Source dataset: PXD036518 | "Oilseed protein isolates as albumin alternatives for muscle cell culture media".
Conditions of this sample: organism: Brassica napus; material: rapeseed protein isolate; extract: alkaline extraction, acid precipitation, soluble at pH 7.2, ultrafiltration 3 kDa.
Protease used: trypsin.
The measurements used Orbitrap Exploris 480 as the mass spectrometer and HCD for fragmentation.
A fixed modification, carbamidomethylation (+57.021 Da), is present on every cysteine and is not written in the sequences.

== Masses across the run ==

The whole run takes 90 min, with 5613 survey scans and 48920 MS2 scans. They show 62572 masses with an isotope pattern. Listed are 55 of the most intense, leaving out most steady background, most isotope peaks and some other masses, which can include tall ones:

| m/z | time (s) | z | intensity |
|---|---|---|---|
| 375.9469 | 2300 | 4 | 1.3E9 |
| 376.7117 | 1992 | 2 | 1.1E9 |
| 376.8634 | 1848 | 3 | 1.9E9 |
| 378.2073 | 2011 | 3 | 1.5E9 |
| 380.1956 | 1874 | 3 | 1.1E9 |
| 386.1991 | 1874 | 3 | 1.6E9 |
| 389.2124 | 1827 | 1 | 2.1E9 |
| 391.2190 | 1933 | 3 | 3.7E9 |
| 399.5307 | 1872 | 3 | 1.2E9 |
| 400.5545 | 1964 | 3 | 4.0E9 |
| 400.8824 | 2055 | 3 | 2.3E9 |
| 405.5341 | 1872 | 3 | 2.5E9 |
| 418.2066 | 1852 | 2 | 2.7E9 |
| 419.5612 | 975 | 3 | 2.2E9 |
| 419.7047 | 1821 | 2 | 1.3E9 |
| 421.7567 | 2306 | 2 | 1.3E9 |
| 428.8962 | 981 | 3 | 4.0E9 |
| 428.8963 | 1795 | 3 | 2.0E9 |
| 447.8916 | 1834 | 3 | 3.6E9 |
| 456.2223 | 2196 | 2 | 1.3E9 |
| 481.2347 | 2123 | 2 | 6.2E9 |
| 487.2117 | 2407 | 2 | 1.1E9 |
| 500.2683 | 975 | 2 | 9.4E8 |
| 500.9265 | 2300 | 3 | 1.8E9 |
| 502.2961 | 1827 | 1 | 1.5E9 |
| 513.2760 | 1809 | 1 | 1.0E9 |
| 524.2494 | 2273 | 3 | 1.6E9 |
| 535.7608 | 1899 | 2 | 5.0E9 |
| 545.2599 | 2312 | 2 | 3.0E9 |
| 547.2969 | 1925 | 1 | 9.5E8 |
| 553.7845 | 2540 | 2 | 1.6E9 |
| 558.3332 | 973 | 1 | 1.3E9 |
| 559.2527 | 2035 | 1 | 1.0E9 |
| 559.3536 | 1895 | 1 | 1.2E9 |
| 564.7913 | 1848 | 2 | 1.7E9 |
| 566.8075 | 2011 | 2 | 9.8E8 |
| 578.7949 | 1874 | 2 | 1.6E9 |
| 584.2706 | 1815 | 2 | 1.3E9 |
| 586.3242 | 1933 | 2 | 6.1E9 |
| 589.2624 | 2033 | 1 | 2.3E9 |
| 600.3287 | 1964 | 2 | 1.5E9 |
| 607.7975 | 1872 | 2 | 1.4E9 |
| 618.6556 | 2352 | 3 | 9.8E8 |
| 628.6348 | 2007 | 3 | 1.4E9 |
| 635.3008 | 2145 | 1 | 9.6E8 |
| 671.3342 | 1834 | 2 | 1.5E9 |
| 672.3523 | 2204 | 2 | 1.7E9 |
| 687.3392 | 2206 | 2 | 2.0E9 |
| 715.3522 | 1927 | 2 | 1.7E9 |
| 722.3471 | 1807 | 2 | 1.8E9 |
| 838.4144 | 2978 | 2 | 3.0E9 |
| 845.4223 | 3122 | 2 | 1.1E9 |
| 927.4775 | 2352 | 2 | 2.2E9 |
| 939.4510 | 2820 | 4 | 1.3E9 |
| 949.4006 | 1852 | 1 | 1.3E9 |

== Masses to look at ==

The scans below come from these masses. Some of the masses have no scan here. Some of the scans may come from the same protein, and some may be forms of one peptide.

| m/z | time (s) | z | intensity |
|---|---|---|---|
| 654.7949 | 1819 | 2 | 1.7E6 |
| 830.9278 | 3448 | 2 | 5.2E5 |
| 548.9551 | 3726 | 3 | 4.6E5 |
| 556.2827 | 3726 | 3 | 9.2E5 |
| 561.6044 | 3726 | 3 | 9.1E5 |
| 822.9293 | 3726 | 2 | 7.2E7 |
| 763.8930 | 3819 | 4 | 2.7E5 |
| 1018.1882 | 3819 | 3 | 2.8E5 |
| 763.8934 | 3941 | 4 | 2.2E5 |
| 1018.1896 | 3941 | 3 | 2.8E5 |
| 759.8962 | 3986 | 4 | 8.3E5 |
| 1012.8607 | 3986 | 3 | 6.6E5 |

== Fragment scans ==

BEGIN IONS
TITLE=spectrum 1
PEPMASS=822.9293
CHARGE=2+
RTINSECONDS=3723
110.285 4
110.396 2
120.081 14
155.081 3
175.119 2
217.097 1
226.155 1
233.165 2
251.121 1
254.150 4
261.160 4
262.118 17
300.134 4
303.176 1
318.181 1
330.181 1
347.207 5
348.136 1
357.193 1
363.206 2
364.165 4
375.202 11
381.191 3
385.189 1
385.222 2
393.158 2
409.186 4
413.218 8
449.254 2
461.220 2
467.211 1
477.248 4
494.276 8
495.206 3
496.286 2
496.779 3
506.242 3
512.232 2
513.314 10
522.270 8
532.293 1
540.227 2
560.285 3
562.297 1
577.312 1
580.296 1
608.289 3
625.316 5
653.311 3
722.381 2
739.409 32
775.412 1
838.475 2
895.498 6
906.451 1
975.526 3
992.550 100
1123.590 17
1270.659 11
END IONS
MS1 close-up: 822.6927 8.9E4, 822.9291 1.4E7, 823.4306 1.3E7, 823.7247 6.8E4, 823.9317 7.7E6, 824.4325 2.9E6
Assignment: GGFLFMPGVPEPIQR
How sure: very strong
Other possibilities: nothing close
Source protein: BnaC05g03600D protein (BnaC05g03600D, A0A078FAS4)
Fragment matches: 120.08 [imm(F)], 155.08 [PG internal], 175.12 [y1], 233.17 [FL-CO internal], 254.15 [PGV internal], 261.16 [FL internal], 262.12 [b3], 303.18 [y2], 318.18 [GFL internal], 347.21 [a4], 357.19 [b4-H2O], 375.20 [b4], 385.19 [MPGV internal], 494.28 [a5], 496.29 [y4-NH3], 496.78 [y9 2+], 513.31 [y4], 522.27 [b5], 562.30 [y10 2+], 625.32 [a6], 653.31 [b6], 722.38 [y6-NH3], 739.41 [y6], 838.48 [y7], 895.50 [y8], 906.45 [b9], 975.53 [y9-NH3], 992.55 [y9], 1123.59 [y10], 1270.66 [y11]

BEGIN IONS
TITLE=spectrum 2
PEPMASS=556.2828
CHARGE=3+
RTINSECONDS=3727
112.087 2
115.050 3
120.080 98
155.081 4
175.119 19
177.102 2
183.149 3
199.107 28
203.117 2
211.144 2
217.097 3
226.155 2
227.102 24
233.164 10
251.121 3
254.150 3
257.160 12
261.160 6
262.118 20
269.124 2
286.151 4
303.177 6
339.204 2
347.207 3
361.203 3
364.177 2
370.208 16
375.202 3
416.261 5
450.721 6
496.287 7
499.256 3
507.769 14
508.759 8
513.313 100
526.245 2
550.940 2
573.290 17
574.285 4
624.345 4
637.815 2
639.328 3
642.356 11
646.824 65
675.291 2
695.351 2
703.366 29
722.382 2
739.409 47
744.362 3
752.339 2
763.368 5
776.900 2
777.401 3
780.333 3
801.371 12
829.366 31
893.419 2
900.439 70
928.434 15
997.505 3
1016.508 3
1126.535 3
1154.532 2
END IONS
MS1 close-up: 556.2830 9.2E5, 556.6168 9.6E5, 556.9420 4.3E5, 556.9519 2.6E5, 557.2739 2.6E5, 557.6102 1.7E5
Assignment: no reliable match

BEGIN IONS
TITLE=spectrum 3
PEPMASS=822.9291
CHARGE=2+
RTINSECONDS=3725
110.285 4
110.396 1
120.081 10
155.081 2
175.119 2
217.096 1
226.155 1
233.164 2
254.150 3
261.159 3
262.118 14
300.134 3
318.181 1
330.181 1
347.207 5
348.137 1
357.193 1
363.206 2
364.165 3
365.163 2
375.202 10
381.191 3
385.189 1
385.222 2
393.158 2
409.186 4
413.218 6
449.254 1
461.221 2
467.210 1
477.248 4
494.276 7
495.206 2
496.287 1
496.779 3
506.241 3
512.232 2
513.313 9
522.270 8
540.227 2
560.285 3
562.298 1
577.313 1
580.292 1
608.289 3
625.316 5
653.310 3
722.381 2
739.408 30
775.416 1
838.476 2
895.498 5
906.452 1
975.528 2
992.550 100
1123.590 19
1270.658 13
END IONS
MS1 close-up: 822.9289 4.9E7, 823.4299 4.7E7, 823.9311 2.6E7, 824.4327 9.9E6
Same precursor as scan 1 and at about the same time. Shared peaks include scan 1's y6, y7, y8, y9, y9 2+, y10, y10 2+ and y11.
Assignment: GGFLFMPGVPEPIQR
How sure: very strong
Other possibilities: nothing close
Source protein: BnaC05g03600D protein (BnaC05g03600D, A0A078FAS4)
Fragment matches: 120.08 [imm(F)], 155.08 [PG internal], 175.12 [y1], 233.16 [FL-CO internal], 254.15 [PGV internal], 261.16 [FL internal], 262.12 [b3], 318.18 [GFL internal], 347.21 [a4], 357.19 [b4-H2O], 375.20 [b4], 385.19 [MPGV internal], 494.28 [a5], 496.29 [y4-NH3], 496.78 [y9 2+], 513.31 [y4], 522.27 [b5], 562.30 [y10 2+], 625.32 [a6], 653.31 [b6], 722.38 [y6-NH3], 739.41 [y6], 838.48 [y7], 895.50 [y8], 906.45 [b9], 975.53 [y9-NH3], 992.55 [y9], 1123.59 [y10], 1270.66 [y11]

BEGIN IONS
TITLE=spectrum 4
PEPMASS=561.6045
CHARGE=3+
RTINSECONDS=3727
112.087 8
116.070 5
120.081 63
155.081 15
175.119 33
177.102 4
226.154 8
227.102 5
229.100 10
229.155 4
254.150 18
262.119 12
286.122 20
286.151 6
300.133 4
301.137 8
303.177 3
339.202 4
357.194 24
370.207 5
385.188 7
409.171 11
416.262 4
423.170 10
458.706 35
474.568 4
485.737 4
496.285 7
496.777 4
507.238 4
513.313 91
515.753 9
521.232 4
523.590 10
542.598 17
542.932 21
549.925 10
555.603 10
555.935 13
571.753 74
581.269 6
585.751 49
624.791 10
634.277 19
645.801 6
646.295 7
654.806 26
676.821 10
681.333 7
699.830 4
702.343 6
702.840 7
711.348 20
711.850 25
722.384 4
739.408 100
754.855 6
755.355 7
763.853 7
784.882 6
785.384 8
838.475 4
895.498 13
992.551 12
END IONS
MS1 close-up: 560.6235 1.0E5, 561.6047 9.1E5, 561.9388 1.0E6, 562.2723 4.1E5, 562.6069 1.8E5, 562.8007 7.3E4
Assignment: no peptide assigned

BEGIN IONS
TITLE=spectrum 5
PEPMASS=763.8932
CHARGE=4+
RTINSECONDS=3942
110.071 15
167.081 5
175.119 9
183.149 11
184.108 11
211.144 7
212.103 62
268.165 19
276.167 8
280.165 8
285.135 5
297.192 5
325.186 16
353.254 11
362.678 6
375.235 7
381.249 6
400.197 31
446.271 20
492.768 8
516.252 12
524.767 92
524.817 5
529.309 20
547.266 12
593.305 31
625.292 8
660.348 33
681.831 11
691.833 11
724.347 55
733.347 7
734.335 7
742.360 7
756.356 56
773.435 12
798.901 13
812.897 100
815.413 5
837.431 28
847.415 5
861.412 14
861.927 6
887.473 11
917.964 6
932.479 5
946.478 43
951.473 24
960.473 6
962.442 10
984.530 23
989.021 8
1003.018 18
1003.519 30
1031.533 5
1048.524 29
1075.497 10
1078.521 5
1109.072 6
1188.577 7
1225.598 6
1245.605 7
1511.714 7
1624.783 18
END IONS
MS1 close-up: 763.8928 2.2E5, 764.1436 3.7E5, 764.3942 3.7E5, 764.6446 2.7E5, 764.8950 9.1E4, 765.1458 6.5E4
Assignment: VYHFWQVDLGHELPIGLPNIMM(ox)AVTR
How sure: very strong
Other possibilities: nothing close
Source protein: BnaC05g03600D protein (BnaC05g03600D, A0A078FAS4)
Fragment matches: 110.07 [imm(H)], 175.12 [y1], 183.15 [LP-CO internal], 184.11 [PN-CO internal], 211.14 [LP internal], 212.10 [PN internal], 268.17 [PIG internal], 276.17 [y2], 285.14 [HF internal], 325.19 [LPN internal], 362.68 [y6 2+], 375.24 [y3], 381.25 [LPIG internal], 400.20 [b3], 446.27 [y4], 492.77 [y9-CH4SO 2+], 516.25 [y9-NH3 2+], 524.77 [y9 2+], 529.31 [y5-CH4SO], 547.27 [b4], 593.31 [y5], 660.35 [y6-CH4SO], 691.83 [b11 2+], 724.35 [y6], 733.35 [b5], 756.36 [b12 2+], 773.44 [y7-CH4SO], 812.90 [b13 2+], 837.43 [y7], 887.47 [y8-CH4SO], 917.96 [b15 2+], 932.48 [a7], 946.48 [b16 2+], 951.47 [y8], 960.47 [b7], 984.53 [y9-CH4SO], 1003.02 [b17 2+], 1003.52 [b17 2+ M+1], 1048.52 [y9], 1075.50 [b8], 1188.58 [b9], 1245.61 [b10], 1511.71 [b12], 1624.78 [b13]

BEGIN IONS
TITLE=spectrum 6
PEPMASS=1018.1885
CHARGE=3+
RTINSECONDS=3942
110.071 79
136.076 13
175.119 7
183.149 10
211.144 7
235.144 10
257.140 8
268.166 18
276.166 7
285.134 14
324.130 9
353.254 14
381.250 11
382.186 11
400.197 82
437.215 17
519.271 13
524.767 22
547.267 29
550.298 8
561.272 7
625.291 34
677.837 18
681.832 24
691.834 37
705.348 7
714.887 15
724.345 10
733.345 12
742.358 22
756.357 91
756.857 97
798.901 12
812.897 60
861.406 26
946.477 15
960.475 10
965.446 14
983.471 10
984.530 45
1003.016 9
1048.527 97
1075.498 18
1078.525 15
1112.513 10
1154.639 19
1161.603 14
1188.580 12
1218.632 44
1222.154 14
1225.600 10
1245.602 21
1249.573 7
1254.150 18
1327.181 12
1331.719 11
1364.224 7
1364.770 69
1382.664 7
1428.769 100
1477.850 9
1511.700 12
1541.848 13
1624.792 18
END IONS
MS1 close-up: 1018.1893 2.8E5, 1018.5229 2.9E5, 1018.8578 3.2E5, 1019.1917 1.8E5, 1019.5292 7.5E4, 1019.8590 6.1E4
Assignment: VYHFWQVDLGHELPIGLPNIMM(ox)AVTR
How sure: weak
Other possibilities: VYHFWQVDLGHELPIGLPNIM(ox)MAVTR [weak]
The doubt is over which residue is modified.
Source protein: BnaC05g03600D protein (BnaC05g03600D, A0A078FAS4)
Fragment matches (best match): 110.07 [imm(H)], 136.08 [imm(Y)], 175.12 [y1], 183.15 [LP-CO internal], 211.14 [LP internal], 235.14 [a2], 257.14 [HF-CO internal], 268.17 [PIG internal], 276.17 [y2], 285.13 [HF internal], 324.13 [GHE internal], 381.25 [LPIG internal], 382.19 [b3-H2O], 400.20 [b3], 437.22 [LGHE internal], 519.27 [a4], 524.77 [y9 2+], 547.27 [b4], 691.83 [b11 2+], 705.35 [a5], 714.89 [y13 2+], 724.35 [y6], 733.35 [b5], 756.36 [b12 2+], 756.86 [b12 2+ M+1], 812.90 [b13 2+], 861.41 [b6], 946.48 [b16 2+], 960.48 [b7], 984.53 [y9-CH4SO], 1003.02 [b17 2+], 1048.53 [y9], 1075.50 [b8], 1154.64 [y11-CH4SO], 1161.60 [y10], 1188.58 [b9], 1218.63 [y11], 1245.60 [b10], 1327.18 [y23 2+], 1331.72 [y12], 1364.77 [y13-CH4SO], 1382.66 [b11], 1428.77 [y13], 1477.85 [y14-CH4SO], 1511.70 [b12], 1541.85 [y14], 1624.79 [b13]

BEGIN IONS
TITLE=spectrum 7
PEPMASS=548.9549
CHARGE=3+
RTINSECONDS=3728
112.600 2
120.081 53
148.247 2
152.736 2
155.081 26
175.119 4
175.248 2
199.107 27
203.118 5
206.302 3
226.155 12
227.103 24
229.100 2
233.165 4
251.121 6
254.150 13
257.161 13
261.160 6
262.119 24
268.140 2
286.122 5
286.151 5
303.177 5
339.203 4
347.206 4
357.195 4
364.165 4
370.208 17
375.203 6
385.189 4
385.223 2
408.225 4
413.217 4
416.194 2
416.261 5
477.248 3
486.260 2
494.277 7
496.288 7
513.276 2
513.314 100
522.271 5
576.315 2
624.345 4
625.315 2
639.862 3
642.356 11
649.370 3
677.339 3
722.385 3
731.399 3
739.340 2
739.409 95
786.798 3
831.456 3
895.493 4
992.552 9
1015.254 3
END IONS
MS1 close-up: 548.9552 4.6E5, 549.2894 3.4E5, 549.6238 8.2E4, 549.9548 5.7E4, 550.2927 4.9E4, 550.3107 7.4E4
The same neutral mass as scan 3, at another charge and at about the same time. The peaks in common include scan 3's b3, b4, b5, y1, y4, y6, y8 and y9.
Assignment: GGFLFMPGVPEPIQR
How sure: very strong
Other possibilities: nothing close
Source protein: BnaC05g03600D protein (BnaC05g03600D, A0A078FAS4)
Fragment matches: 120.08 [imm(F)], 155.08 [PG internal], 175.12 [y1], 199.11 [PE-CO internal], 227.10 [PE internal], 229.10 [MP internal], 233.17 [FL-CO internal], 254.15 [PGV internal], 257.16 [y4 2+], 261.16 [FL internal], 262.12 [b3], 286.12 [MPG internal], 286.15 [y2-NH3], 303.18 [y2], 339.20 [PIQ internal], 347.21 [a4], 357.20 [b4-H2O], 370.21 [y6 2+], 375.20 [b4], 385.19 [MPGV internal], 408.23 [FLF internal], 416.26 [y3], 494.28 [a5], 496.29 [y4-NH3], 513.31 [y4], 522.27 [b5], 624.35 [y5-H2O], 642.36 [y5], 722.39 [y6-NH3], 739.41 [y6], 895.49 [y8], 992.55 [y9]

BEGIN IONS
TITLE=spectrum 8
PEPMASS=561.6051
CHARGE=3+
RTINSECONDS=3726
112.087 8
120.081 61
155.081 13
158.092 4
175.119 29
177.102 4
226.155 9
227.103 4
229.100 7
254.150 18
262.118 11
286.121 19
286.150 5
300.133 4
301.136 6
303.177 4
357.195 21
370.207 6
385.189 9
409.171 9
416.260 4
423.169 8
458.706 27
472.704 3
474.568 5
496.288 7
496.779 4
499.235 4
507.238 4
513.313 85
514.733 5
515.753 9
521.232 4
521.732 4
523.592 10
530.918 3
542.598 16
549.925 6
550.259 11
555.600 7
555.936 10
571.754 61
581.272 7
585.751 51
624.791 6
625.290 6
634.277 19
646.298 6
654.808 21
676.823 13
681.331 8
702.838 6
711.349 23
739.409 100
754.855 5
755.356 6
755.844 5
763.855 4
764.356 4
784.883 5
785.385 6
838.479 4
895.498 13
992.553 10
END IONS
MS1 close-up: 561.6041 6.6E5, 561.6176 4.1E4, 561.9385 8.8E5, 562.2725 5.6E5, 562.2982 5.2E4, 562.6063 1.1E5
Assignment: unknown

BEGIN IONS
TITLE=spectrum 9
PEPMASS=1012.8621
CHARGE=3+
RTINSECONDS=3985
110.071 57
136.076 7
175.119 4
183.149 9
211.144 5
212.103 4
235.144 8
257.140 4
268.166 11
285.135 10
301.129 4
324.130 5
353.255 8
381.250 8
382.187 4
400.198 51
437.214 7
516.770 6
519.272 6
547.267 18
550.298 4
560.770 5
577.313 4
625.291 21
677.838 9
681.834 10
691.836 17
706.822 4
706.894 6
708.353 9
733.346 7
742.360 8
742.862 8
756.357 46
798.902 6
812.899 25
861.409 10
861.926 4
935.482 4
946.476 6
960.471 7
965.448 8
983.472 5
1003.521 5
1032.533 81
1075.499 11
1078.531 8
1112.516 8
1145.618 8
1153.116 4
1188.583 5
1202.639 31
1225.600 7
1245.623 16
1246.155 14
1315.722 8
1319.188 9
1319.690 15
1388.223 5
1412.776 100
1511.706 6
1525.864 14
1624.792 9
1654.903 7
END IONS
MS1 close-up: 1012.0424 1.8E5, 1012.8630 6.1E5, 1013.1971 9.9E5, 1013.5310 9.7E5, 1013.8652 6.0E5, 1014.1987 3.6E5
Compared with scan 5, the neutral mass is about 15.98 Da lighter. Shared peaks include that scan's b9, b11 2+, b12, b12 2+, b13, b13 2+, b16 2+ and y1. Shifted by that mass, divided by the ion's charge: that scan's y5 to 577.31, y6 to 708.35, y8 to 935.48, y9 to 1032.53, y9 2+ to 516.77.
Assignment: VYHFWQVDLGHELPIGLPNIMMAVTR
How sure: very strong
Other possibilities: nothing close
Source protein: BnaC05g03600D protein (BnaC05g03600D, A0A078FAS4)
Fragment matches: 110.07 [imm(H)], 136.08 [imm(Y)], 175.12 [y1], 183.15 [LP-CO internal], 211.14 [LP internal], 212.10 [PN internal], 235.14 [a2], 257.14 [HF-CO internal], 268.17 [PIG internal], 285.14 [HF internal], 301.13 [YH internal], 324.13 [GHE internal], 381.25 [LPIG internal], 382.19 [b3-H2O], 400.20 [b3], 437.21 [LGHE internal], 516.77 [y9 2+], 519.27 [a4], 547.27 [b4], 577.31 [y5], 691.84 [b11 2+], 706.89 [y13 2+], 708.35 [y6], 733.35 [b5], 756.36 [b12 2+], 812.90 [b13 2+], 861.41 [b6], 935.48 [y8], 946.48 [b16 2+], 960.47 [b7], 1032.53 [y9], 1075.50 [b8], 1145.62 [y10], 1188.58 [b9], 1202.64 [y11], 1315.72 [y12], 1319.19 [y23 2+], 1319.69 [y23 2+ M+1], 1412.78 [y13], 1511.71 [b12], 1525.86 [y14], 1624.79 [b13], 1654.90 [y15]

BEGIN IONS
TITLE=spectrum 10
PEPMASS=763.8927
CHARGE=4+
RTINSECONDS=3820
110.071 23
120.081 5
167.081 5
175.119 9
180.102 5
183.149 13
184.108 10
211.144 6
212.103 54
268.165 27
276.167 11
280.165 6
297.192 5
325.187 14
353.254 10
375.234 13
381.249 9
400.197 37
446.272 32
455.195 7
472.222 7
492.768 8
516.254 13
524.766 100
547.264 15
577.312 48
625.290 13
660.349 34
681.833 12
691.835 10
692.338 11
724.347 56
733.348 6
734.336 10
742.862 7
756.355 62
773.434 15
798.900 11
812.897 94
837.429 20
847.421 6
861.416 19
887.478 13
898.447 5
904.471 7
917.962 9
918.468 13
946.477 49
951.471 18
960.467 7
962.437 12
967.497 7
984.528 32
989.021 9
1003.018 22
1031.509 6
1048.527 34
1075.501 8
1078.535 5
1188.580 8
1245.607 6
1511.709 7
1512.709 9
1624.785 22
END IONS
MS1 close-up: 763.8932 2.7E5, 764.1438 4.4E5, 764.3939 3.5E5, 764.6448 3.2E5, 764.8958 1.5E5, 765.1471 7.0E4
The same precursor as scan 5, but 2 min earlier. A modification may sit on another residue here, which would move the fragments between the two sites. The peaks in common include that scan's y2, y3, y4, y6, y7, y8, y9 and y9 2+.
Assignment: VYHFWQVDLGHELPIGLPNIM(ox)MAVTR
How sure: strong
Other possibilities: nothing close
Source protein: BnaC05g03600D protein (BnaC05g03600D, A0A078FAS4)
Fragment matches: 110.07 [imm(H)], 120.08 [imm(F)], 175.12 [y1], 183.15 [LP-CO internal], 184.11 [PN-CO internal], 211.14 [LP internal], 212.10 [PN internal], 268.17 [PIG internal], 276.17 [y2], 325.19 [LPN internal], 375.23 [y3], 381.25 [LPIG internal], 400.20 [b3], 446.27 [y4], 472.22 [b7-NH3 2+], 492.77 [y9-CH4SO 2+], 516.25 [y9-NH3 2+], 524.77 [y9 2+], 547.26 [b4], 577.31 [y5], 660.35 [y6-CH4SO], 691.84 [b11 2+], 692.34 [b11 2+ M+1], 724.35 [y6], 733.35 [b5], 756.36 [b12 2+], 773.43 [y7-CH4SO], 812.90 [b13 2+], 837.43 [y7], 887.48 [y8-CH4SO], 904.47 [y16 2+], 917.96 [b15 2+], 918.47 [b15 2+ M+1], 946.48 [b16 2+], 951.47 [y8], 960.47 [b7], 984.53 [y9-CH4SO], 1003.02 [b17 2+], 1031.51 [y9-NH3], 1048.53 [y9], 1075.50 [b8], 1188.58 [b9], 1245.61 [b10], 1511.71 [b12], 1512.71 [b12 M+1], 1624.79 [b13]

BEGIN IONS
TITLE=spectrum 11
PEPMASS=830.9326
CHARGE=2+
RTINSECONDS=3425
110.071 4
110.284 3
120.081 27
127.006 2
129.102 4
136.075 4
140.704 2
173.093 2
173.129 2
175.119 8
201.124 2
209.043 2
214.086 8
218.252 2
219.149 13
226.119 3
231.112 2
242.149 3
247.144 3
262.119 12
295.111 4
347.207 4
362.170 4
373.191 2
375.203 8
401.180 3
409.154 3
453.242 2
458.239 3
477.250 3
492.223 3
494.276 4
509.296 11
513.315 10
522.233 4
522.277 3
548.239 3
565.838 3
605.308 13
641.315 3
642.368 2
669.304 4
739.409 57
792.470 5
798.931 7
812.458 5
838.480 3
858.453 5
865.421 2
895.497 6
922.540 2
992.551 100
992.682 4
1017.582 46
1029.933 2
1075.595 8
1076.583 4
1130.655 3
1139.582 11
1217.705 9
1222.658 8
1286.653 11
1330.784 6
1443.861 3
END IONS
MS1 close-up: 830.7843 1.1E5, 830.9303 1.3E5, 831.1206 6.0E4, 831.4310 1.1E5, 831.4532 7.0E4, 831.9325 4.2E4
Against scan 1, the neutral mass is about 16.01 Da heavier. Shared peaks include that scan's b4, b5, y1, y4, y6, y7, y8 and y9. Moved by the same mass: that scan's b6 to 669.30, y10 to 1139.58, y11 to 1286.65.
Assignment: GGFLFM(ox)PGVPEPIQR
How sure: very strong
Other possibilities: nothing close
Source protein: BnaC05g03600D protein (BnaC05g03600D, A0A078FAS4)
Fragment matches: 120.08 [imm(F)], 175.12 [y1], 242.15 [IQ internal], 262.12 [b3], 295.11 [FM(ox) internal], 347.21 [a4], 375.20 [b4], 494.28 [a5], 513.32 [y4], 522.28 [b5], 605.31 [b6-CH4SO], 641.32 [a6], 669.30 [b6], 739.41 [y6], 798.93 [precursor-CH4SO 2+], 838.48 [y7], 858.45 [b9-CH4SO], 895.50 [y8], 992.55 [y9], 1075.60 [y10-CH4SO], 1139.58 [y10], 1222.66 [y11-CH4SO], 1286.65 [y11]

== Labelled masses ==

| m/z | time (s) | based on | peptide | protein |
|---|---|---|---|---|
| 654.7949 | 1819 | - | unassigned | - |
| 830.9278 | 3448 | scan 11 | GGFLFM(ox)PGVPEPIQR | BnaC05g03600D protein (A0A078FAS4) |
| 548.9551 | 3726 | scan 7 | GGFLFMPGVPEPIQR | BnaC05g03600D protein (A0A078FAS4) |
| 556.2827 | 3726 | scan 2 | unassigned | - |
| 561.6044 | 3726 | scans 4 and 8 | unassigned | - |
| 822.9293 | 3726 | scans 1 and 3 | GGFLFMPGVPEPIQR | BnaC05g03600D protein (A0A078FAS4) |
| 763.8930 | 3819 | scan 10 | VYHFWQVDLGHELPIGLPNIM(ox)MAVTR | BnaC05g03600D protein (A0A078FAS4) |
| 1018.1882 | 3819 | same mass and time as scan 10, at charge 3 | VYHFWQVDLGHELPIGLPNIM(ox)MAVTR | BnaC05g03600D protein (A0A078FAS4) |
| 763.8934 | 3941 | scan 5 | VYHFWQVDLGHELPIGLPNIMM(ox)AVTR | BnaC05g03600D protein (A0A078FAS4) |
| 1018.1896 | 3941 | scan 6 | VYHFWQVDLGHELPIGLPNIMM(ox)AVTR (site uncertain) | BnaC05g03600D protein (A0A078FAS4) |
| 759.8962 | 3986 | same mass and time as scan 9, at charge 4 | VYHFWQVDLGHELPIGLPNIMMAVTR | BnaC05g03600D protein (A0A078FAS4) |
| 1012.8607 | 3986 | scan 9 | VYHFWQVDLGHELPIGLPNIMMAVTR | BnaC05g03600D protein (A0A078FAS4) |

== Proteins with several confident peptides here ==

- Scans 1, 3, 5, 6, 7, 9, 10 and 11: 2 peptides of BnaC05g03600D protein (BnaC05g03600D, A0A078FAS4). These scans cover residues 121-135 and 148-173 of its 241 residues.